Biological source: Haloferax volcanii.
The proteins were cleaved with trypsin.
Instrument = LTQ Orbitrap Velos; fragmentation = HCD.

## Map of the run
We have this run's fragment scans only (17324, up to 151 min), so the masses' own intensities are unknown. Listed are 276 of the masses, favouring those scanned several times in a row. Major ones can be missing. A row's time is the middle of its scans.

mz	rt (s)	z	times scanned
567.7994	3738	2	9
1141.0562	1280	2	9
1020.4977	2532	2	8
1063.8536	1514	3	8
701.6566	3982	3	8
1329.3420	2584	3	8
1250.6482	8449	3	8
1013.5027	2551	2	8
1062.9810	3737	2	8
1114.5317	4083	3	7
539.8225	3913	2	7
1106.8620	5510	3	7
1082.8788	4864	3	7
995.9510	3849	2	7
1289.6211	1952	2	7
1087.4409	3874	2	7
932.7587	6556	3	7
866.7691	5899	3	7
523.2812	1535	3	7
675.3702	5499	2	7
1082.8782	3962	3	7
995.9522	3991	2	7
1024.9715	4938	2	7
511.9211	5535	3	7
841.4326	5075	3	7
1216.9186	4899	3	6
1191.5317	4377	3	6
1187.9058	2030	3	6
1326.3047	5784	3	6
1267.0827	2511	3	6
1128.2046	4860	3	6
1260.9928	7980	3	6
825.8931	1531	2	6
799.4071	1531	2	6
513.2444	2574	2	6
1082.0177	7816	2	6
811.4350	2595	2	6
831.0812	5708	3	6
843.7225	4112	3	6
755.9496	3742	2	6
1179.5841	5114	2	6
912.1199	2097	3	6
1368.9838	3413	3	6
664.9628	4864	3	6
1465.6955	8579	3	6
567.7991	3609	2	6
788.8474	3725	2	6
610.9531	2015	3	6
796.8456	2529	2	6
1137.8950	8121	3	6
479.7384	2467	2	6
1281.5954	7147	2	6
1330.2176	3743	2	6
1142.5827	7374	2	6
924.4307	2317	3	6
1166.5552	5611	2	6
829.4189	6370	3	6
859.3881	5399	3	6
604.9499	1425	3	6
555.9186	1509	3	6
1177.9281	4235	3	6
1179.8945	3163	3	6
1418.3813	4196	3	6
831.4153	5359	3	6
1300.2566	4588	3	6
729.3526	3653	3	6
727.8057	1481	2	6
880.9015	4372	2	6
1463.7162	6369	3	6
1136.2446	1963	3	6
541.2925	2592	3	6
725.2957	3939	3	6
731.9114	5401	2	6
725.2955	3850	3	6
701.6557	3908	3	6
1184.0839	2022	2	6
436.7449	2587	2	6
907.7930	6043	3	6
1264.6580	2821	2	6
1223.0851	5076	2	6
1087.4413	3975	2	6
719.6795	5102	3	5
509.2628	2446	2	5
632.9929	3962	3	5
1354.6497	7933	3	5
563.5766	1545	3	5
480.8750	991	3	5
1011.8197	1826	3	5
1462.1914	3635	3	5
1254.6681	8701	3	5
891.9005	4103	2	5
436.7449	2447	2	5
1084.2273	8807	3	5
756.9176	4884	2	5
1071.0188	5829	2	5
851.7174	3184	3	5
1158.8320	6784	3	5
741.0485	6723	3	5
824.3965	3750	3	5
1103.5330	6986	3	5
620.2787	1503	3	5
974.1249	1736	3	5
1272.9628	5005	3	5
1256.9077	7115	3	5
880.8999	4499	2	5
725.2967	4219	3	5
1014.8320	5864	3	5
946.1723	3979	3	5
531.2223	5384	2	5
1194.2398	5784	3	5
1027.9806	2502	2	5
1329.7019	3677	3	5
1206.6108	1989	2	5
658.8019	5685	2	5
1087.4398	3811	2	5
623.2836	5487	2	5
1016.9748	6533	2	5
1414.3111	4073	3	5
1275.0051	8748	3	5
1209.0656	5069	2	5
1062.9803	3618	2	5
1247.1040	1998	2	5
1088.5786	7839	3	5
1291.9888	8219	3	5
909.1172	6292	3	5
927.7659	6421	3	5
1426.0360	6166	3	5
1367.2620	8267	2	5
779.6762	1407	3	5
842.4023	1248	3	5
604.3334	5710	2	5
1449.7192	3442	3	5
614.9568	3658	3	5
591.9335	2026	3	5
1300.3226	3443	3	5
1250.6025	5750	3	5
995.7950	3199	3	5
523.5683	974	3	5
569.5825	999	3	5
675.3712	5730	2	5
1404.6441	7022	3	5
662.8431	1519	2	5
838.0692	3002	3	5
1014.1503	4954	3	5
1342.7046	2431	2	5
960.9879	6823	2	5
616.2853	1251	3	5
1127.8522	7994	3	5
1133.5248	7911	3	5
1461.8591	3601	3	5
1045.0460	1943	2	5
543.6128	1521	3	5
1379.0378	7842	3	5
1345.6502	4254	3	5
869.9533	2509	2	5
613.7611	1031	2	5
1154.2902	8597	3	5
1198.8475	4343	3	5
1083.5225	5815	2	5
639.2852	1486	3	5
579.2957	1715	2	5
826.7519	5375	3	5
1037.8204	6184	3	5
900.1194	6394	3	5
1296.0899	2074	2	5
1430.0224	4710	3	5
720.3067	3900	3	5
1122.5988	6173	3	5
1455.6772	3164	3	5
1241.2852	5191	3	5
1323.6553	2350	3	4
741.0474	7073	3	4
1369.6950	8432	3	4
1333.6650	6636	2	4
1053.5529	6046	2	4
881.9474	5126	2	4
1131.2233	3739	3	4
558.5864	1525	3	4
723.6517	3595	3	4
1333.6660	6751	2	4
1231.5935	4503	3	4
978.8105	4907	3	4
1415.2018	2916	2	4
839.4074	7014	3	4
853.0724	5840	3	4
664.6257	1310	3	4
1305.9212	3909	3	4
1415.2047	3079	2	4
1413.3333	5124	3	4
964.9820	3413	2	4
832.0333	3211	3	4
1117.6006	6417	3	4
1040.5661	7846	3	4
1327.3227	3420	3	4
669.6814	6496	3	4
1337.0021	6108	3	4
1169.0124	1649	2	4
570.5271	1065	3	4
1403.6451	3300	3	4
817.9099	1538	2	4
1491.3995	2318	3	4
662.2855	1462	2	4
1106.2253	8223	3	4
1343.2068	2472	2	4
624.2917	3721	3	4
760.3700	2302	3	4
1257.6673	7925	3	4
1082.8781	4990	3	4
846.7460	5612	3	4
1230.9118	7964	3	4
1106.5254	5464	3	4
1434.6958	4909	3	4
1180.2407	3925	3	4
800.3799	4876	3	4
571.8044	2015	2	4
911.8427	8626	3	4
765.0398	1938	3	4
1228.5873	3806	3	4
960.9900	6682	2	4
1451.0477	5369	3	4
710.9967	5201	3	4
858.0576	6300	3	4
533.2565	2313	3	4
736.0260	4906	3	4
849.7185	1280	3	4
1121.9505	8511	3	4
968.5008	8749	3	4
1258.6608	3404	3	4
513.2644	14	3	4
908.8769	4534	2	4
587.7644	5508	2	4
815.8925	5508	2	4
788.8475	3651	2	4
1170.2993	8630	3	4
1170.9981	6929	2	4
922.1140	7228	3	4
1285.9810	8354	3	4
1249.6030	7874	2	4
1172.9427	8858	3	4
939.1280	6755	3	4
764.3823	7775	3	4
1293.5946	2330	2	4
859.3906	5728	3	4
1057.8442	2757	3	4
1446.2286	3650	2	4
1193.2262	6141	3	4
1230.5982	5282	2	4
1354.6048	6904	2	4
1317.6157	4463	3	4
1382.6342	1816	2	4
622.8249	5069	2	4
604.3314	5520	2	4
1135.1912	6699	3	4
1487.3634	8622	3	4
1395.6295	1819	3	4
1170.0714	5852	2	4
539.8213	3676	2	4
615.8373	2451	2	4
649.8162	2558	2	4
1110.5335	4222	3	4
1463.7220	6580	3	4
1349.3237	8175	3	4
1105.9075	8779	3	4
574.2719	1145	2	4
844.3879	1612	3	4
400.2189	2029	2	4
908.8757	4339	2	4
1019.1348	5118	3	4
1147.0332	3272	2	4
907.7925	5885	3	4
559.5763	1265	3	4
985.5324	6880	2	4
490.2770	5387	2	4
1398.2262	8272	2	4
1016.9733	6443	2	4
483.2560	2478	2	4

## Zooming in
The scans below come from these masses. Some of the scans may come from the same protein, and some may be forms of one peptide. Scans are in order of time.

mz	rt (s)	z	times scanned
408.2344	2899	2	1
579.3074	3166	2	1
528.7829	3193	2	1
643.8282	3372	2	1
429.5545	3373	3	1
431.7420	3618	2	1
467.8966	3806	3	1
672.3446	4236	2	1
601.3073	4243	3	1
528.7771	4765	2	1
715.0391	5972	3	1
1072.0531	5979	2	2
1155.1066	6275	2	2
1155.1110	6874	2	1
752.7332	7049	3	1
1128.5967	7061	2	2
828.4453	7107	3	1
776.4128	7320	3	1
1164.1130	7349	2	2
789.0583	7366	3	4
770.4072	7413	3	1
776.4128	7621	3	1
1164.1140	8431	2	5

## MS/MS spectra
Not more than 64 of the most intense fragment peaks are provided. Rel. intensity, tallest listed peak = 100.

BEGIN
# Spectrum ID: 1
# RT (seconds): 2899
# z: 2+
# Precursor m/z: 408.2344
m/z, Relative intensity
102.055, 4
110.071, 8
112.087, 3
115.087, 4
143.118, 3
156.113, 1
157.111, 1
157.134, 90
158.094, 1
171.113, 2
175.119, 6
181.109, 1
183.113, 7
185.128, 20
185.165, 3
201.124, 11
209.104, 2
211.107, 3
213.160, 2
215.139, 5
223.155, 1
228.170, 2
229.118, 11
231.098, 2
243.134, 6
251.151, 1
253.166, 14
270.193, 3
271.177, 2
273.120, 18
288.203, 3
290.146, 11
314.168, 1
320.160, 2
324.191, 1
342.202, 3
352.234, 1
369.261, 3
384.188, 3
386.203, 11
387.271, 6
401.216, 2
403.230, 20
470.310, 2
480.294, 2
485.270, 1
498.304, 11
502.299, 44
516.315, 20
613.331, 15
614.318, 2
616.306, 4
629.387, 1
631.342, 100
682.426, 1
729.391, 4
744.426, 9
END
Call: ALEVLRD, probability 0.99
From: NUDIX domain-containing protein (JK351_12485, A0A8T5C3S2)
Fragment assignments:
imm(E) 102.055
imm(R-NH3) 112.087
a2 157.134
b2 185.128
internal-VL-CO 185.165
internal-EV-CO 201.124
internal-EV-H2O 211.107
internal-VL 213.160
internal-LE-CO 215.139
internal-EV 229.118
internal-LE 243.134
internal-LR 270.193
y2-NH3 273.120
y2 290.146
b3 314.168
internal-LEV-H2O 324.191
internal-LEV 342.202
internal-VLR 369.261
y3-NH3 386.203
y3 403.230
y4-NH3 485.270
internal-EVLR 498.304
y4 502.299
y5-H2O 613.331
y5-NH3 614.318
y5 631.342
b6 682.426
y6 744.426

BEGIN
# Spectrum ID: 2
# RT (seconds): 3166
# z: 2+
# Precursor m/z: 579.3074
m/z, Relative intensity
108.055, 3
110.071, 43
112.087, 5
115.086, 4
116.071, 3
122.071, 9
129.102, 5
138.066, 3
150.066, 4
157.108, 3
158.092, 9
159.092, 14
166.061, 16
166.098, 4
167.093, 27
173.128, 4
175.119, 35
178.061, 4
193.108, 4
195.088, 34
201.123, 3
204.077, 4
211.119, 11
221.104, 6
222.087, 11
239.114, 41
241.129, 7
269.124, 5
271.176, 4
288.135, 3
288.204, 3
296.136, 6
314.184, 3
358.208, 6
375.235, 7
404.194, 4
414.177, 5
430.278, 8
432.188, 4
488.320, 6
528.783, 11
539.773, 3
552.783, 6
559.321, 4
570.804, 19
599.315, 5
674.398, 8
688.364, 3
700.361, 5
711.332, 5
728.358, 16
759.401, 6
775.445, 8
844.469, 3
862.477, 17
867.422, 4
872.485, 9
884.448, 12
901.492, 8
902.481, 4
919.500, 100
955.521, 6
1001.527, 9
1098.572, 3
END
Call: THGSTWISLR, probability 0.99
From: NUDIX domain-containing protein (JK351_12485, A0A8T5C3S2)
Fragment assignments:
imm(H) 110.071
imm(R-NH3) 112.087
y1-H2O 157.108
y1-NH3 158.092
imm(W) 159.092
internal-HG-CO 167.093
internal-IS-CO 173.128
y1 175.119
internal-HG 195.088
internal-IS 201.123
a2 211.119
b2-H2O 221.104
b2 239.114
y2-NH3 271.176
internal-TW 288.135
y2 288.204
b3 296.136
y3-NH3 358.208
y3 375.235
internal-GSTW 432.188
y4 488.320
y9++ 528.783
y5 674.398
y6 775.445
y7-H2O 844.469
y7 862.477
y8-H2O 901.492
y8-NH3 902.481
y8 919.500

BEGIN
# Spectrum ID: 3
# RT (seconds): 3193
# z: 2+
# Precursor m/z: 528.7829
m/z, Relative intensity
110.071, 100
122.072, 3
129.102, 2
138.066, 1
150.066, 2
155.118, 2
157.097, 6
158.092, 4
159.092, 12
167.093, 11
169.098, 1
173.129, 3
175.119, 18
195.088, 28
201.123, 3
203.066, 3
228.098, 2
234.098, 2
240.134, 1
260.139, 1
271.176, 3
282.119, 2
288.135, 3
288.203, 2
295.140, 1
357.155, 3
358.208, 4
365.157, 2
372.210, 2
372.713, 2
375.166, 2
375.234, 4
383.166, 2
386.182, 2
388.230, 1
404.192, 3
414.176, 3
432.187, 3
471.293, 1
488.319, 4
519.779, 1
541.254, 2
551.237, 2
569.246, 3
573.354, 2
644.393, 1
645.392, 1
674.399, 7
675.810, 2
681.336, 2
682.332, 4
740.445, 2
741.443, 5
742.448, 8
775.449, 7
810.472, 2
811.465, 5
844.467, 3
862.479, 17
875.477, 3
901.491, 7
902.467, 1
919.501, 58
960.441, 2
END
Against scan 2, this peptide measures about 101.05 Da lighter. Recurring here: that scan's y1, y2, y3, y4, y5, y6, y7 and y8. Shifted by that mass: scan 2's b3 to 195.088 (b2 here).
Call: HGSTWISLR, probability 0.99
From: NUDIX domain-containing protein (JK351_12485, A0A8T5C3S2)
Fragment assignments:
imm(H) 110.071
y1-NH3 158.092
imm(W) 159.092
a2 167.093
internal-IS-CO 173.129
y1 175.119
b2 195.088
internal-IS 201.123
internal-TW-CO 260.139
y2-NH3 271.176
b3 282.119
internal-TW 288.135
y2 288.203
internal-STW-H2O 357.155
y3-NH3 358.208
b4-H2O 365.157
internal-STW 375.166
y3 375.234
b4 383.166
y6++ 388.230
internal-GSTW 432.187
y4-NH3 471.293
y4 488.319
parent-H2O++ 519.779
a5 541.254
b5-H2O 551.237
b5 569.246
y5 674.399
b6 682.332
y6 775.449
y7-H2O 844.467
y7 862.479
y8-H2O 901.491
y8-NH3 902.467
y8 919.501

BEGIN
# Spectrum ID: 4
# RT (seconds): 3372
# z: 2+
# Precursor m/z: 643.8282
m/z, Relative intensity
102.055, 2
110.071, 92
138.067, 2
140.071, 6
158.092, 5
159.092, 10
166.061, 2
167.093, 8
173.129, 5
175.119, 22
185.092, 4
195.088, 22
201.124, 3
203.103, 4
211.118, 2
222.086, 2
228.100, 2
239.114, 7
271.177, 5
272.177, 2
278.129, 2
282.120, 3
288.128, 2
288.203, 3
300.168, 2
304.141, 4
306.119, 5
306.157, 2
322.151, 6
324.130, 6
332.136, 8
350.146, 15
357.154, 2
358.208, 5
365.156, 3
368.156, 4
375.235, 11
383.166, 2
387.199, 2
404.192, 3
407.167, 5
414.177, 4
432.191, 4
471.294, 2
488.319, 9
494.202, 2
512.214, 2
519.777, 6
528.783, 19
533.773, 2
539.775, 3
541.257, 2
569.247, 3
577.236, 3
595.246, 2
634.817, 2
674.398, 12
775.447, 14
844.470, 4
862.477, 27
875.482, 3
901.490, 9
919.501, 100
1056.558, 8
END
Relative to scan 2, the neutral mass is about 129.04 Da heavier. Recurring here: scan 2's y2, y3, y4, y5, y6, y7, y8 and y9++. Moved by the same mass: that scan's b2 to 368.156 (b3 here).
Call: ETHGSTWISLR, probability 0.99
From: NUDIX domain-containing protein (JK351_12485, A0A8T5C3S2)
Fragment assignments:
a1 102.055
imm(H) 110.071
y1-NH3 158.092
imm(W) 159.092
internal-HG-CO 167.093
internal-IS-CO 173.129
y1 175.119
internal-HG 195.088
internal-IS 201.124
a2 203.103
internal-TH-CO 211.118
internal-TH 239.114
y2-NH3 271.177
internal-WI-CO 272.177
internal-HGS 282.120
y2 288.203
internal-WI 300.168
b3-H2O 350.146
y3-NH3 358.208
b3 368.156
y3 375.235
internal-THGS 383.166
b4-H2O 407.167
internal-GSTW 432.191
y4-NH3 471.294
y4 488.319
b5-H2O 494.202
b5 512.214
y9-H2O++ 519.777
y9++ 528.783
b6-H2O 595.246
parent-H2O++ 634.817
y5 674.398
y6 775.447
y7-H2O 844.470
y7 862.477
y8-H2O 901.490
y8 919.501
y9 1056.558

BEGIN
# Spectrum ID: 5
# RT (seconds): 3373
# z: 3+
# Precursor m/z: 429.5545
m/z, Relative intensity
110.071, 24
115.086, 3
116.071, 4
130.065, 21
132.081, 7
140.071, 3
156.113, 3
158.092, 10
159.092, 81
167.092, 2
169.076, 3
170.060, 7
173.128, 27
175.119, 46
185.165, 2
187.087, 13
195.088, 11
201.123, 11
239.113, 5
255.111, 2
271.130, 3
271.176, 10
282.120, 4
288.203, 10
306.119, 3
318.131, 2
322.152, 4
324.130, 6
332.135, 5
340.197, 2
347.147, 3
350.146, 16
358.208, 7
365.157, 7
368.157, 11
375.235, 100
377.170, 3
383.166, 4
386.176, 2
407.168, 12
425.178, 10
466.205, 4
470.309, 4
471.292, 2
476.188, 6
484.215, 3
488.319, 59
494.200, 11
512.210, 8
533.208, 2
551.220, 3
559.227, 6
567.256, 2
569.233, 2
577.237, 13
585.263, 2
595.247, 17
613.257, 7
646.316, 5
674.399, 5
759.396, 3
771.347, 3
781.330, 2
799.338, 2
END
Same neutral mass as scan 4, in a different charge state and at about the same time. Recurring here: that scan's b3, b5, y1, y2, y3, y4 and y5.
Call: ETHGSTWISLR, probability 0.99
From: NUDIX domain-containing protein (JK351_12485, A0A8T5C3S2)
Fragment assignments:
imm(H) 110.071
y1-NH3 158.092
imm(W) 159.092
internal-HG-CO 167.092
internal-IS-CO 173.128
y1 175.119
internal-HG 195.088
internal-IS 201.123
internal-TH 239.113
y2-NH3 271.176
internal-HGS 282.120
y2 288.203
b3-H2O 350.146
y3-NH3 358.208
b3 368.157
y3 375.235
internal-THGS 383.166
b4-H2O 407.168
b4 425.178
y4-H2O 470.309
y4-NH3 471.292
a5 484.215
y4 488.319
b5-H2O 494.200
b5 512.210
a6 585.263
b6-H2O 595.247
b6 613.257
y5 674.399
a7 771.347
b7-H2O 781.330
b7 799.338

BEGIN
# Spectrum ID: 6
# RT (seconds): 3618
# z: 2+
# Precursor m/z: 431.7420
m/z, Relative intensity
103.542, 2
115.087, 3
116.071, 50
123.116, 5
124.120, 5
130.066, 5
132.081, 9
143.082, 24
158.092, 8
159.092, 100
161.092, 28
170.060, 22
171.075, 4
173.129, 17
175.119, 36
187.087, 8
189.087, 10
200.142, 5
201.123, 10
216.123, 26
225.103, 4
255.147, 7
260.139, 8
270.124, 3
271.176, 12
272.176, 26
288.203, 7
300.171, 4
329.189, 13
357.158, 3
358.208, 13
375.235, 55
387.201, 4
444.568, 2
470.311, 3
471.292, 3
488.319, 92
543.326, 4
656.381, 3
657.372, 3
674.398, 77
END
Compared with scan 3, this peptide measures about 194.08 Da lighter. The peaks in common include that scan's y1, y2, y3, y4 and y5. Moved by the same mass: that scan's b4 to 189.087 (b2 here).
Call: STWISLR, probability 0.99
From: NUDIX domain-containing protein (JK351_12485, A0A8T5C3S2)
Fragment assignments:
y1-NH3 158.092
imm(W) 159.092
a2 161.092
b2-H2O 171.075
internal-IS-CO 173.129
y1 175.119
b2 189.087
internal-IS 201.123
y2-NH3 271.176
internal-WI-CO 272.176
y2 288.203
internal-WI 300.171
y5-NH3++ 329.189
b3-H2O 357.158
y3-NH3 358.208
y3 375.235
internal-WIS 387.201
y4-H2O 470.311
y4-NH3 471.292
y4 488.319
y5-H2O 656.381
y5-NH3 657.372
y5 674.398

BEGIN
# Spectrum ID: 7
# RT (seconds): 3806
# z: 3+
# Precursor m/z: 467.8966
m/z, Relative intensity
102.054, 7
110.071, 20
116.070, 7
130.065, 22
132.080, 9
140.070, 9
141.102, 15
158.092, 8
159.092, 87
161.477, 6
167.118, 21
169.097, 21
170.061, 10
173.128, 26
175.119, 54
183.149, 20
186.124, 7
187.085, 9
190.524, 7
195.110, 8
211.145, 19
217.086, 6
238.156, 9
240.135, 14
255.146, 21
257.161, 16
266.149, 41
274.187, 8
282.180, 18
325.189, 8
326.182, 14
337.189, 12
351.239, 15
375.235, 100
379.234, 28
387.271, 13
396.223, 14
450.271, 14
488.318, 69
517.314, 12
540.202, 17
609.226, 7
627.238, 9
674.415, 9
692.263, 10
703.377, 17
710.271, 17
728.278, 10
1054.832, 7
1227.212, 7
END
Relative to scan 4, the neutral mass is about 115.03 Da heavier. Shared peaks include that scan's y1, y3 and y4. Shifted by that mass: scan 4's b5 to 627.238 (b6 here).
Call: DETHGSTWISLR, probability 0.99
From: NUDIX domain-containing protein (JK351_12485, A0A8T5C3S2)
Fragment assignments:
imm(E) 102.054
imm(H) 110.071
y1-NH3 158.092
imm(W) 159.092
y1 175.119
y3 375.235
y4 488.318
b5 540.202
b6-H2O 609.226
b6 627.238
b7-H2O 710.271
b7 728.278

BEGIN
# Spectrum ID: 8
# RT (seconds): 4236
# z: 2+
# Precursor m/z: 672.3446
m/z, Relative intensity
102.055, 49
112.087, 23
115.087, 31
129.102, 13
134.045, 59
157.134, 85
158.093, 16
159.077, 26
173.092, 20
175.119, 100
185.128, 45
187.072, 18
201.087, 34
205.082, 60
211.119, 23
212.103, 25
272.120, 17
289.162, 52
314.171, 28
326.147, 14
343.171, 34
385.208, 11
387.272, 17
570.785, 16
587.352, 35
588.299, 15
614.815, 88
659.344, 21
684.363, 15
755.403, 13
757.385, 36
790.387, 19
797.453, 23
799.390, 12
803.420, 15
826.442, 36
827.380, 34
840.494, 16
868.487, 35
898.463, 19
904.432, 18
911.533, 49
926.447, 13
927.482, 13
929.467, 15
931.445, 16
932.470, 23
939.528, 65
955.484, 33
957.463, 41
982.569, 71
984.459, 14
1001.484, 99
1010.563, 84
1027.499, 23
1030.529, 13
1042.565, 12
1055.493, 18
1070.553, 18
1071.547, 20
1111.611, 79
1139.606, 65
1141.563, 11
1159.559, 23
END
Relative to scan 1, this peptide measures about 528.22 Da heavier. Shared peaks include scan 1's b2 and b3. Moved by the same mass: scan 1's y3 to 931.445 (y9 here), y5 to 1159.559 (y11 here).
Call: ALEVLRDAAAEAD, probability 0.99
From: NUDIX domain-containing protein (JK351_12485, A0A8T5C3S2)
Fragment assignments:
imm(E) 102.055
imm(R-NH3) 112.087
y1 134.045
a2 157.134
b2 185.128
y2-H2O 187.072
y2 205.082
b3 314.171
internal-RDA 343.171
b7 797.453
a8 840.494
b8 868.487
a9 911.533
y9 931.445
b9 939.528
a10 982.569
b10 1010.563
a11 1111.611
b11 1139.606
y11 1159.559

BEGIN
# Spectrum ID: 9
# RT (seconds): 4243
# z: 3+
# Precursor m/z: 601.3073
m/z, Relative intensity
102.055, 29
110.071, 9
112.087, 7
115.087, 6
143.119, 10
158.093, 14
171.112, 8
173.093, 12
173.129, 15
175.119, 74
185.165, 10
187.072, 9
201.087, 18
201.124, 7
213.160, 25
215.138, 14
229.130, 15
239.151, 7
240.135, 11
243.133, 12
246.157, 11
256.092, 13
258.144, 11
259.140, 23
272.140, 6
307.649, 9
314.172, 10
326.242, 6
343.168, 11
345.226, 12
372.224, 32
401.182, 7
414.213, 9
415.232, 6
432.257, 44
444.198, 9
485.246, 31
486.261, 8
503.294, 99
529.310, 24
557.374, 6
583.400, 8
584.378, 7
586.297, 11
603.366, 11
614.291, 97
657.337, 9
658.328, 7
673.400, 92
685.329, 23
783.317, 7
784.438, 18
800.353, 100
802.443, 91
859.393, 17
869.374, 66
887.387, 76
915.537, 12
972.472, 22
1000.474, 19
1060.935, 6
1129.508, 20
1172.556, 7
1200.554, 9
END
Call: RDAAAEADSLEAVASVAR, probability 0.99
From: NUDIX domain-containing protein (JK351_12485, A0A8T5C3S2)
Fragment assignments:
imm(E) 102.055
imm(R-NH3) 112.087
internal-AV-CO 143.119
y1-NH3 158.093
internal-AV 171.112
internal-AE-CO 173.093
internal-SL-CO 173.129
y1 175.119
internal-DA 187.072
internal-AE 201.087
internal-SL 201.124
internal-LE-CO 215.138
y2-NH3 229.130
internal-VAS-H2O 240.135
internal-LE 243.133
y2 246.157
internal-VAS 258.144
b6++ 307.649
internal-LEA 314.172
y3 345.226
b4 414.213
y4-NH3 415.232
y4 432.257
b9++ 444.198
b5 485.246
y5 503.294
y12-NH3++ 586.297
b6 614.291
a7 657.337
y7 673.400
b7 685.329
y8-H2O 784.438
b8 800.353
y8 802.443
a9 859.393
b9-H2O 869.374
b9 887.387
y9 915.537
a10 972.472
b10 1000.474
b11 1129.508
a12 1172.556
b12 1200.554

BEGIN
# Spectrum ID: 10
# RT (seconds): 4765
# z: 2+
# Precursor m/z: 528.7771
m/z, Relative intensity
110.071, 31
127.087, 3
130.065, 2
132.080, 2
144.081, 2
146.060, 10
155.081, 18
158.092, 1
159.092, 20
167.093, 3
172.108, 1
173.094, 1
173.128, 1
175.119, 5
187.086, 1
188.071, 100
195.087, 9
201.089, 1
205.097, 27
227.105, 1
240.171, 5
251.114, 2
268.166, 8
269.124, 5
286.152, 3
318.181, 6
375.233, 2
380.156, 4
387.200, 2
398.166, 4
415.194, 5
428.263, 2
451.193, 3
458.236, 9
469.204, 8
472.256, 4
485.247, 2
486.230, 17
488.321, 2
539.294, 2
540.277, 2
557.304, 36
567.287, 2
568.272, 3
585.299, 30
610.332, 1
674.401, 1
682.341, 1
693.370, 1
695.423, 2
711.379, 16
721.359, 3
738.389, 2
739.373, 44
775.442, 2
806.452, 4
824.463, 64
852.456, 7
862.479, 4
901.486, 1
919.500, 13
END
The same precursor as scan 3, but 26 min later. Recurring here: that scan's b6, y1, y3, y4, y5, y6, y7 and y8.
Call: HGSTWISLR, probability 0.90
From: NUDIX domain-containing protein (JK351_12485, A0A8T5C3S2)
Fragment assignments:
imm(H) 110.071
y1-NH3 158.092
imm(W) 159.092
a2 167.093
y1 175.119
b2 195.087
y3 375.233
y4 488.321
y5 674.401
b6 682.341
y6 775.442
y7 862.479
y8-H2O 901.486
y8 919.500

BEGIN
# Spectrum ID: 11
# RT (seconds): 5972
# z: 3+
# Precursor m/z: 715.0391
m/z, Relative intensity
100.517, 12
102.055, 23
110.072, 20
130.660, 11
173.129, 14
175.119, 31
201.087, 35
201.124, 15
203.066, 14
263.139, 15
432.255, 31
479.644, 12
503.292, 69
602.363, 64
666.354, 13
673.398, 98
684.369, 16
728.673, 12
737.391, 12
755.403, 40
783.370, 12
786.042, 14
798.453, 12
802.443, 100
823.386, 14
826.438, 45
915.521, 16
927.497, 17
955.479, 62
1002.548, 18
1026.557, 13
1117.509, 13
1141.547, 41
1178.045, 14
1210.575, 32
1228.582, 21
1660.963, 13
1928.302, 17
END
Compared with scan 9, this peptide measures about 341.20 Da heavier. Shared peaks include that scan's y1, y4, y5, y7, y8 and y9. Moved by the same mass: that scan's b4 to 755.403 (b7 here), b5 to 826.438 (b8 here), b6 to 955.479 (b9 here), b8 to 1141.547 (b11 here), b9 to 1228.582 (b12 here).
Call: EVLRDAAAEADSLEAVASVAR, probability 0.99
From: NUDIX domain-containing protein (JK351_12485, A0A8T5C3S2)
Fragment assignments:
a1 102.055
y1 175.119
internal-AE 201.087
a2 201.124
internal-DS 203.066
y4 432.255
y5 503.292
y6 602.363
b6-H2O 666.354
y7 673.398
b6 684.369
b7-H2O 737.391
b7 755.403
y8 802.443
b8 826.438
y9 915.521
b9 955.479
y10 1002.548
b11 1141.547
b12-H2O 1210.575
b12 1228.582

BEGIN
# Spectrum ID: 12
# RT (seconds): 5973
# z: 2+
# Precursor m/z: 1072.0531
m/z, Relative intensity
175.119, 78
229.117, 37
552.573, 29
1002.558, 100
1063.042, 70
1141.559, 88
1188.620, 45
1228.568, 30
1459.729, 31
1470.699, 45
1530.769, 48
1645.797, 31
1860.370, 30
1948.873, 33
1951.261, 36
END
Same neutral mass as scan 11, at another charge and at about the same time. Shared peaks include that scan's b11, b12, y1 and y10.
Call: EVLRDAAAEADSLEAVASVAR, probability 0.90
From: NUDIX domain-containing protein (JK351_12485, A0A8T5C3S2)
Fragment assignments:
y1 175.119
b2 229.117
y10 1002.558
parent-H2O++ 1063.042
b11 1141.559
y12 1188.620
b12 1228.568
y15 1459.729
b14 1470.699
y16 1530.769
y17 1645.797

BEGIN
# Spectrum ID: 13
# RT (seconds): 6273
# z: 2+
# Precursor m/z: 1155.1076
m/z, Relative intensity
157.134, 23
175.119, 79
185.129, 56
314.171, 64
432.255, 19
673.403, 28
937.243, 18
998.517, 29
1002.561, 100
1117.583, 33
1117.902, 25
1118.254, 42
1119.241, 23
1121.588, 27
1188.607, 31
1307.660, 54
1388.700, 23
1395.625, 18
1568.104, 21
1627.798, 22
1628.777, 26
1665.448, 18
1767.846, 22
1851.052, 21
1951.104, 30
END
Call: ALEVLRD[Dehydrated]AAAEADSLEAVASVAR, probability 0.35; or none of these, probability 0.65
From: NUDIX domain-containing protein (JK351_12485, A0A8T5C3S2), if the peptide is right
Fragment assignments:
a2 157.134
y1 175.119
b2 185.129
b3 314.171
y4 432.255
y7 673.403
y20++ 998.517
y10 1002.561
y11 1117.583
b11 1121.588
y12 1188.607
b13 1307.660
y14 1388.700
y17 1627.798

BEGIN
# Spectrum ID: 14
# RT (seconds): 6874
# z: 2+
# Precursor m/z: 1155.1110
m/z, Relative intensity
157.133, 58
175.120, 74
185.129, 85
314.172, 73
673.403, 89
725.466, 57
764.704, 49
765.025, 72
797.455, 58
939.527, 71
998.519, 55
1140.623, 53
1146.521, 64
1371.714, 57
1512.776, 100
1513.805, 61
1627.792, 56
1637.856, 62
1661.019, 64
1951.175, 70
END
Call: ALEVLRDAAAEAD[Dehydrated]SLEAVASVAR, probability 0.20; or ALEVLRDAAAEADSLE[Dehydrated]AVASVAR, probability 0.05; or ALEVLRDAAAE[Dehydrated]ADSLEAVASVAR, probability 0.05; or ALEVLRDAAAEADS[Dehydrated]LEAVASVAR, probability 0.05; or none of these, probability 0.65
Same sequence; the site is what is uncertain.
From: NUDIX domain-containing protein (JK351_12485, A0A8T5C3S2), if the peptide is right
Fragment assignments, taking the likeliest candidate:
a2 157.133
y1 175.120
b2 185.129
b3 314.172
y7 673.403
b7 797.455
b9 939.527
y20++ 998.519
y16 1512.776
y17 1627.792

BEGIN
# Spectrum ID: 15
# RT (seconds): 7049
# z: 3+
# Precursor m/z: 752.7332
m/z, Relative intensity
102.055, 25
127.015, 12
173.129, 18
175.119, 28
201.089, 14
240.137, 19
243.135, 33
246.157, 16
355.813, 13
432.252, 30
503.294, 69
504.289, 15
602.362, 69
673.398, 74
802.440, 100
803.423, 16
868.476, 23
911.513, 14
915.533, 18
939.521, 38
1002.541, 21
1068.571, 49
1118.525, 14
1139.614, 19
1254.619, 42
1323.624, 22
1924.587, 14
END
Compared with scan 11, the neutral mass is about 113.08 Da heavier. Recurring here: scan 11's y1, y4, y5, y6, y7, y8, y9 and y10. Moved by the same mass: scan 11's b7 to 868.476 (b8 here), b8 to 939.521 (b9 here), b9 to 1068.571 (b10 here), b11 to 1254.619 (b12 here).
Call: LEVLRDAAAEADSLEAVASVAR, probability 0.99
From: NUDIX domain-containing protein (JK351_12485, A0A8T5C3S2)
Fragment assignments:
imm(E) 102.055
y1 175.119
internal-AE 201.089
b2 243.135
y2 246.157
y4 432.252
y5 503.294
y6 602.362
y7 673.398
y8 802.440
b8 868.476
y9 915.533
b9 939.521
y10 1002.541
b10 1068.571
b11 1139.614
b12 1254.619

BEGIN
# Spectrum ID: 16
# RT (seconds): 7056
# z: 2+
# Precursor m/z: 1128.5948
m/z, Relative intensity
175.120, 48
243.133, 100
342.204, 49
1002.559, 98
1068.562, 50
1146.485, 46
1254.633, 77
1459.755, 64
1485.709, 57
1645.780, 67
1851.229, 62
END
The same neutral mass as scan 15, in a different charge state and at about the same time. The peaks in common include that scan's b2, b10, b12, y1 and y10.
Call: LEVLRDAAAEADSLEAVASVAR, probability 0.90
From: NUDIX domain-containing protein (JK351_12485, A0A8T5C3S2)
Fragment assignments:
y1 175.120
b2 243.133
b3 342.204
y10 1002.559
b10 1068.562
b12 1254.633
y15 1459.755
y17 1645.780

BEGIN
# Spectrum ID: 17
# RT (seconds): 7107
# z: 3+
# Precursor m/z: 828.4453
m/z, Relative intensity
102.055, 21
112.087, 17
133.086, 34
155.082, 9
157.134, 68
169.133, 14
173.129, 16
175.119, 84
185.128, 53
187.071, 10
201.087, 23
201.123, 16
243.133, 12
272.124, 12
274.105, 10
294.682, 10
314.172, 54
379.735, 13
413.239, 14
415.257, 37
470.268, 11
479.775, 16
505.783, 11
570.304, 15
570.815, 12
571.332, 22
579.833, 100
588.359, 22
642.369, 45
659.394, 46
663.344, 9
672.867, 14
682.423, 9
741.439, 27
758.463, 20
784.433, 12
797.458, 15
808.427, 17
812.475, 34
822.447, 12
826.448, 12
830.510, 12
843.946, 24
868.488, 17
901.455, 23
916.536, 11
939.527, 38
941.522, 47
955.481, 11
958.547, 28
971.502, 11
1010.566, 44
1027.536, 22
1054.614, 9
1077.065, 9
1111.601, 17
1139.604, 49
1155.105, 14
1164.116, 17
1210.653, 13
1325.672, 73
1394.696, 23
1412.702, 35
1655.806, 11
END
Compared with scan 8, the neutral mass is about 1139.64 Da heavier. The peaks in common include scan 8's b2, b3, b7, b8, b9, b10 and b11.
Call: ALEVLRDAAAEADSLEAVASVARR, probability 0.99
From: NUDIX domain-containing protein (JK351_12485, A0A8T5C3S2)
Fragment assignments:
imm(E) 102.055
imm(R-NH3) 112.087
a2 157.134
internal-SL-CO 173.129
y1 175.119
b2 185.128
internal-DA 187.071
internal-AE 201.087
internal-SL 201.123
internal-LE 243.133
internal-AAE 272.124
internal-ADS 274.105
y5++ 294.682
b3 314.172
y7++ 379.735
b4 413.239
y8++ 415.257
b9++ 470.268
y9++ 479.775
b10++ 505.783
b11++ 570.304
y5-NH3 571.332
y11++ 579.833
y5 588.359
y6-NH3 642.369
y6 659.394
b13++ 663.344
y13++ 672.867
b6 682.423
y7-NH3 741.439
y7 758.463
b7 797.458
y16++ 808.427
y8-NH3 812.475
parent-H2O+++ 822.447
y17++ 843.946
b8 868.488
y18++ 901.455
b9 939.527
y9-NH3 941.522
y9 958.547
b10 1010.566
y20-NH3++ 1027.536
y10-NH3 1054.614
b22++ 1077.065
b11 1139.604
b23++ 1155.105
b12 1210.653
b13 1325.672
b14-H2O 1394.696
b14 1412.702

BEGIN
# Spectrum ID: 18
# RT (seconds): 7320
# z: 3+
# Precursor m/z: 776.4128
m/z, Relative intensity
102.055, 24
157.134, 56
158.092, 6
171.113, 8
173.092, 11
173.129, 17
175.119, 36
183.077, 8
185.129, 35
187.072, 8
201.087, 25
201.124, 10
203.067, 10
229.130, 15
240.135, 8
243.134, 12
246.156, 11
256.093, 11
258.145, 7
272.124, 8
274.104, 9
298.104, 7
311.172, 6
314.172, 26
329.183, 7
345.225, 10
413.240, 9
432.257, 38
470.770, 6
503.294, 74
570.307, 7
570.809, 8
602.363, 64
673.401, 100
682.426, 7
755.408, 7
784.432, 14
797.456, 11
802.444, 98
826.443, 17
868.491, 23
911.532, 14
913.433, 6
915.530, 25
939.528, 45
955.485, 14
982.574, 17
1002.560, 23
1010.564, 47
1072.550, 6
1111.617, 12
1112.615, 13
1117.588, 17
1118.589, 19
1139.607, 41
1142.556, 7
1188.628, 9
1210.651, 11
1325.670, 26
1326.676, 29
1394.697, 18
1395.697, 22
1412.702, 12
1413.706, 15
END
Relative to scan 15, the neutral mass is about 71.04 Da heavier. Shared peaks include that scan's y2, y4, y5, y6, y7, y8, y9 and y10. Shifted by that mass: scan 15's b2 to 314.172 (b3 here), b8 to 939.528 (b9 here), b9 to 1010.564 (b10 here), b10 to 1139.607 (b11 here), b11 to 1210.651 (b12 here).
Call: ALEVLRDAAAEADSLEAVASVAR, probability 0.99
From: NUDIX domain-containing protein (JK351_12485, A0A8T5C3S2)
Fragment assignments:
imm(E) 102.055
a2 157.134
y1-NH3 158.092
internal-AV 171.113
internal-AE-CO 173.092
internal-SL-CO 173.129
y1 175.119
internal-AE-H2O 183.077
b2 185.129
internal-DA 187.072
internal-AE 201.087
internal-SL 201.124
internal-DS 203.067
y2-NH3 229.130
internal-VAS-H2O 240.135
internal-LE 243.134
y2 246.156
internal-ADS-H2O 256.093
internal-VAS 258.145
internal-AAE 272.124
internal-ADS 274.104
b3 314.172
internal-AVAS 329.183
y3 345.225
b4 413.240
y4 432.257
y5 503.294
b11++ 570.307
b11++ M+1 570.809
y6 602.363
y7 673.401
b6 682.426
y8-H2O 784.432
b7 797.456
y8 802.444
b8 868.491
a9 911.532
y9 915.530
b9 939.528
a10 982.574
y10 1002.560
b10 1010.564
a11 1111.617
a11 M+1 1112.615
y11 1117.588
y11 M+1 1118.589
b11 1139.607
y12 1188.628
b12 1210.651
b13 1325.670
b13 M+1 1326.676
b14-H2O 1394.697
b14-H2O M+1 1395.697
b14 1412.702
b14 M+1 1413.706

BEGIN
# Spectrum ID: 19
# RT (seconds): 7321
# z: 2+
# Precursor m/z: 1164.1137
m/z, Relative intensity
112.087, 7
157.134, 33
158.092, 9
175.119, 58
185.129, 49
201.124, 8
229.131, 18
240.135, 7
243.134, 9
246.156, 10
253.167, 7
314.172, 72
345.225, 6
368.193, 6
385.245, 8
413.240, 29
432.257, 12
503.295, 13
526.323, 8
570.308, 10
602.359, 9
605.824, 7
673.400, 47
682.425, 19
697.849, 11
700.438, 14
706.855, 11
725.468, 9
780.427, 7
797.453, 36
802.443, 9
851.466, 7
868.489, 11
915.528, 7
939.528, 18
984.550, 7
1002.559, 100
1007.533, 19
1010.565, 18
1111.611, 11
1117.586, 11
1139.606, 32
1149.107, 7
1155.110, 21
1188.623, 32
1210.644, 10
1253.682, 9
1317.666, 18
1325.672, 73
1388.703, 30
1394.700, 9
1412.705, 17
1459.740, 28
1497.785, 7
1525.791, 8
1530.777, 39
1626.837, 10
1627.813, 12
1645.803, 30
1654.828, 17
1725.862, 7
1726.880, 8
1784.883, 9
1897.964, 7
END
The same neutral mass as scan 18, at another charge and at about the same time. Shared peaks include that scan's y5, y6, y7, y8, y9, y10, y11 and y12.
Call: ALEVLRDAAAEADSLEAVASVAR, probability 0.99
From: NUDIX domain-containing protein (JK351_12485, A0A8T5C3S2)
Fragment assignments:
imm(R-NH3) 112.087
a2 157.134
y1-NH3 158.092
y1 175.119
b2 185.129
internal-SL 201.124
y2-NH3 229.131
internal-LE 243.134
y2 246.156
b3 314.172
y3 345.225
a4 385.245
b4 413.240
y4 432.257
y5 503.295
b5 526.323
b11++ 570.308
y6 602.359
b12++ 605.824
y7 673.400
b6 682.425
b14-H2O++ 697.849
b14++ 706.855
b7-NH3 780.427
b7 797.453
y8 802.443
b8-NH3 851.466
b8 868.489
y9 915.528
b9 939.528
y10-H2O 984.550
y10 1002.559
y20++ 1007.533
b10 1010.565
a11 1111.611
y11 1117.586
b11 1139.606
parent-H2O++ 1155.110
y12 1188.623
b12 1210.644
y13 1317.666
b13 1325.672
y14 1388.703
b14-H2O 1394.700
b14 1412.705
y15 1459.740
a15 1497.785
b15 1525.791
y16 1530.777
a16 1626.837
y17 1645.803
b16 1654.828
b17 1725.862
y18-NH3 1784.883
y19-NH3 1897.964

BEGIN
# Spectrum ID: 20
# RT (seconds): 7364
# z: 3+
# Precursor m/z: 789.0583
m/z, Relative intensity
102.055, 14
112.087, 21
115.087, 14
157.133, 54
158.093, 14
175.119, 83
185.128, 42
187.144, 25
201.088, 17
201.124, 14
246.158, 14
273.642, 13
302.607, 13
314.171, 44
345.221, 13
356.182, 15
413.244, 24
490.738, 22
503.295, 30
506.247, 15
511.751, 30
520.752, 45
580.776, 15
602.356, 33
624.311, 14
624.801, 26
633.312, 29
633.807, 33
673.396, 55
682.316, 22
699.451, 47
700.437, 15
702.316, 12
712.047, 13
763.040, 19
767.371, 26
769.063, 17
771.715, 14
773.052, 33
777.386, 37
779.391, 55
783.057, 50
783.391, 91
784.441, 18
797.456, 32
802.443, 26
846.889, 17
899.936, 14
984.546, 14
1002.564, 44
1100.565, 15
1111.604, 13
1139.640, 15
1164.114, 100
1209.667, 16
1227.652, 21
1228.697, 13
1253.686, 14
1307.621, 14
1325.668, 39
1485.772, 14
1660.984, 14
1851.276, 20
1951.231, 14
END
Compared with scan 18, the neutral mass is about 37.94 Da heavier. Recurring here: that scan's y1, y2, y3, y5, y6, y7, y8 and y10.
Call: ALEVLRDAAAEADSLEAVASVAR and a calcium ion in place of two protons (+37.947 Da), position not fixed by the fragments, probability 0.90
From: NUDIX domain-containing protein (JK351_12485, A0A8T5C3S2)
Fragment assignments:
imm(E) 102.055
imm(R-NH3) 112.087
a2 157.133
y1-NH3 158.093
y1 175.119
b2 185.128
internal-EA 201.088
internal-SL 201.124
y2 246.158
b3 314.171
y3 345.221
b4 413.244
y5 503.295
b11-NH3++ 580.776
y6 602.356
b12++ 624.801
y7 673.396
b13++ 682.316
parent-H2O+++ 783.057
parent-NH3+++ 783.391
y8-H2O 784.441
b7 797.456
y8 802.443
b16++ 846.889
y10-H2O 984.546
y10 1002.564
y11-NH3 1100.565

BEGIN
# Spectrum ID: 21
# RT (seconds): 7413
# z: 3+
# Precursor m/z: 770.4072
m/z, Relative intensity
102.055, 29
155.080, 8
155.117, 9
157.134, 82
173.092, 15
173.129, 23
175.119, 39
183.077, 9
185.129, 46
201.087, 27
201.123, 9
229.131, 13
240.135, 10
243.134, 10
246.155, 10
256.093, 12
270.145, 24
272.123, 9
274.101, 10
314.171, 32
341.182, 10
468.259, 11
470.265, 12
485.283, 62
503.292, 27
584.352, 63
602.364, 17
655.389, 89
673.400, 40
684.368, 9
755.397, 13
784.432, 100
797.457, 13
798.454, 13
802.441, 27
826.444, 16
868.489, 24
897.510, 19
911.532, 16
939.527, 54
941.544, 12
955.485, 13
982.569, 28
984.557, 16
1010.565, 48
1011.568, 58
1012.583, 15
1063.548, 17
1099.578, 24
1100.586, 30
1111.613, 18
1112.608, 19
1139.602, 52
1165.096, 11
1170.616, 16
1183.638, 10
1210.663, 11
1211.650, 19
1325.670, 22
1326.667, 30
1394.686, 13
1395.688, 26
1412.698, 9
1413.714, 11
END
Call: unknown

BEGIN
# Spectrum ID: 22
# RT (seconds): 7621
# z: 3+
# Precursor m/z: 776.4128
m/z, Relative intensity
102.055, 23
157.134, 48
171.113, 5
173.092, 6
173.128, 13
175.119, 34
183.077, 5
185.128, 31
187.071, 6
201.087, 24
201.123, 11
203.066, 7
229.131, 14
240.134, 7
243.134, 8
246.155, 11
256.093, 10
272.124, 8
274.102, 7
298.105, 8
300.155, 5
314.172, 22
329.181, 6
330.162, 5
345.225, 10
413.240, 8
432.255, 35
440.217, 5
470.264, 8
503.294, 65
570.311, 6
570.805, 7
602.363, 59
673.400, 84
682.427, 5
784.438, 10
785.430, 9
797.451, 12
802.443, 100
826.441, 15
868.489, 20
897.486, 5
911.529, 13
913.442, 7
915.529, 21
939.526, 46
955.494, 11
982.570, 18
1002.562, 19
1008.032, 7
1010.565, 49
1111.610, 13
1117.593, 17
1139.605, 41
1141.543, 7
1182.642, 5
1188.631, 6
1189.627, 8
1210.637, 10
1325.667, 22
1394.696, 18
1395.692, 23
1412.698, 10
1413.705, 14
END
The same precursor as scan 18, but 5 min later. The peaks in common include scan 18's y5, y6, y7, y8, y9, y10, y11 and y12.
Call: ALEVLRDAAAEADSLEAVASVAR, probability 0.99
From: NUDIX domain-containing protein (JK351_12485, A0A8T5C3S2)
Fragment assignments:
imm(E) 102.055
a2 157.134
internal-AV 171.113
internal-AE-CO 173.092
internal-SL-CO 173.128
y1 175.119
internal-AE-H2O 183.077
b2 185.128
internal-DA 187.071
internal-AE 201.087
internal-SL 201.123
internal-DS 203.066
y2-NH3 229.131
internal-LE 243.134
y2 246.155
internal-ADS-H2O 256.093
internal-AAE 272.124
internal-ADS 274.102
internal-EAV 300.155
b3 314.172
internal-AVAS 329.181
y3 345.225
b4 413.240
y4 432.255
b9++ 470.264
y5 503.294
b11++ 570.311
y6 602.363
y7 673.400
b6 682.427
y8-H2O 784.438
b7 797.451
y8 802.443
b8 868.489
a9 911.529
y9 915.529
b9 939.526
a10 982.570
y10 1002.562
b10 1010.565
a11 1111.610
y11 1117.593
b11 1139.605
a12 1182.642
y12 1188.631
y12 M+1 1189.627
b12 1210.637
b13 1325.667
b14-H2O 1394.696
b14-H2O M+1 1395.692
b14 1412.698
b14 M+1 1413.705

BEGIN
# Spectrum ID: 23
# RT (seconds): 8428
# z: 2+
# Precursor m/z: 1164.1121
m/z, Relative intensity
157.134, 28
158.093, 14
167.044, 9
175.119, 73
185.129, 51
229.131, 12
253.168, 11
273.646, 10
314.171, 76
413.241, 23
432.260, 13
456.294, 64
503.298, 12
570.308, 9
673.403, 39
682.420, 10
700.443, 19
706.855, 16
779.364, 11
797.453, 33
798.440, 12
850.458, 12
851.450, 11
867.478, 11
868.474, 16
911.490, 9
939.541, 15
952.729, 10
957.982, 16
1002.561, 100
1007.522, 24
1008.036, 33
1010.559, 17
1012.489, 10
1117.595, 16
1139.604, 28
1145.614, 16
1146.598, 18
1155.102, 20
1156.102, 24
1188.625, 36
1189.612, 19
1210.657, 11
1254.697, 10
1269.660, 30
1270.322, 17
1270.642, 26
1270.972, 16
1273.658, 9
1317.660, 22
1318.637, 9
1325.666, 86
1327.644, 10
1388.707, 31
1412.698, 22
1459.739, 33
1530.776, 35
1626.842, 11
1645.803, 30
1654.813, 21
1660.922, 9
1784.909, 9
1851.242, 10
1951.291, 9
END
Same precursor as scan 19, but 18 min later. Shared peaks include that scan's y11, y12, y13, y14, y15, y16, y17 and y20++.
Call: ALEVLRDAAAEADSLEAVASVAR, probability 0.99
From: NUDIX domain-containing protein (JK351_12485, A0A8T5C3S2)
Fragment assignments:
a2 157.134
y1-NH3 158.093
y1 175.119
b2 185.129
y2-NH3 229.131
b3 314.171
b4 413.241
y4 432.260
y5 503.298
b11++ 570.308
y7 673.403
b6 682.420
b14++ 706.855
b7 797.453
b8-NH3 851.450
b8 868.474
b9 939.541
y19++ 957.982
y10 1002.561
y20++ 1007.522
b10 1010.559
y11 1117.595
b11 1139.604
parent-H2O++ 1155.102
y12 1188.625
b12 1210.657
y13 1317.660
b13 1325.666
y14 1388.707
b14 1412.698
y15 1459.739
y16 1530.776
a16 1626.842
y17 1645.803
b16 1654.813
y18-NH3 1784.909

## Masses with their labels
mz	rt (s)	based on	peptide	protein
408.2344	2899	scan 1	ALEVLRD	NUDIX domain-containing protein (A0A8T5C3S2)
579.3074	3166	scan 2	THGSTWISLR	NUDIX domain-containing protein (A0A8T5C3S2)
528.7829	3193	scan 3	HGSTWISLR	NUDIX domain-containing protein (A0A8T5C3S2)
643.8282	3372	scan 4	ETHGSTWISLR	NUDIX domain-containing protein (A0A8T5C3S2)
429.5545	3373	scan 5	ETHGSTWISLR	NUDIX domain-containing protein (A0A8T5C3S2)
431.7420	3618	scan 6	STWISLR	NUDIX domain-containing protein (A0A8T5C3S2)
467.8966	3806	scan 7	DETHGSTWISLR	NUDIX domain-containing protein (A0A8T5C3S2)
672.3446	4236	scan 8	ALEVLRDAAAEAD	NUDIX domain-containing protein (A0A8T5C3S2)
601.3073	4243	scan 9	RDAAAEADSLEAVASVAR	NUDIX domain-containing protein (A0A8T5C3S2)
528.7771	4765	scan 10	HGSTWISLR	NUDIX domain-containing protein (A0A8T5C3S2)
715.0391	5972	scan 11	EVLRDAAAEADSLEAVASVAR	NUDIX domain-containing protein (A0A8T5C3S2)
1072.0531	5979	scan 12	EVLRDAAAEADSLEAVASVAR	NUDIX domain-containing protein (A0A8T5C3S2)
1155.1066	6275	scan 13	ALEVLRD[Dehydrated]AAAEADSLEAVASVAR (only a guess)	NUDIX domain-containing protein (A0A8T5C3S2), if the peptide is right
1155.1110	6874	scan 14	ALEVLRDAAAEAD[Dehydrated]SLEAVASVAR (only a guess)	NUDIX domain-containing protein (A0A8T5C3S2), if the peptide is right
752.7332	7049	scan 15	LEVLRDAAAEADSLEAVASVAR	NUDIX domain-containing protein (A0A8T5C3S2)
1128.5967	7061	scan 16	LEVLRDAAAEADSLEAVASVAR	NUDIX domain-containing protein (A0A8T5C3S2)
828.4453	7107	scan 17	ALEVLRDAAAEADSLEAVASVARR	NUDIX domain-containing protein (A0A8T5C3S2)
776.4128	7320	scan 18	ALEVLRDAAAEADSLEAVASVAR	NUDIX domain-containing protein (A0A8T5C3S2)
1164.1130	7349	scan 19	ALEVLRDAAAEADSLEAVASVAR	NUDIX domain-containing protein (A0A8T5C3S2)
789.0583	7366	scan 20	ALEVLRDAAAEADSLEAVASVAR plus a calcium ion in place of two protons (+37.947 Da), site not determined	NUDIX domain-containing protein (A0A8T5C3S2)
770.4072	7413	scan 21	unlabelled	-
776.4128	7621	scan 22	ALEVLRDAAAEADSLEAVASVAR	NUDIX domain-containing protein (A0A8T5C3S2)
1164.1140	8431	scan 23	ALEVLRDAAAEADSLEAVASVAR	NUDIX domain-containing protein (A0A8T5C3S2)

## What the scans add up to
- Scans 1, 2, 3, 4, 5, 6, 7, 8, 9, 10, 11, 12, 15, 16, 17, 18, 19, 20, 22 and 23: 12 peptides of NUDIX domain-containing protein (JK351_12485, A0A8T5C3S2). These scans cover residues 139-174 of its 413 residues. Scans 13 and 14 may belong here too.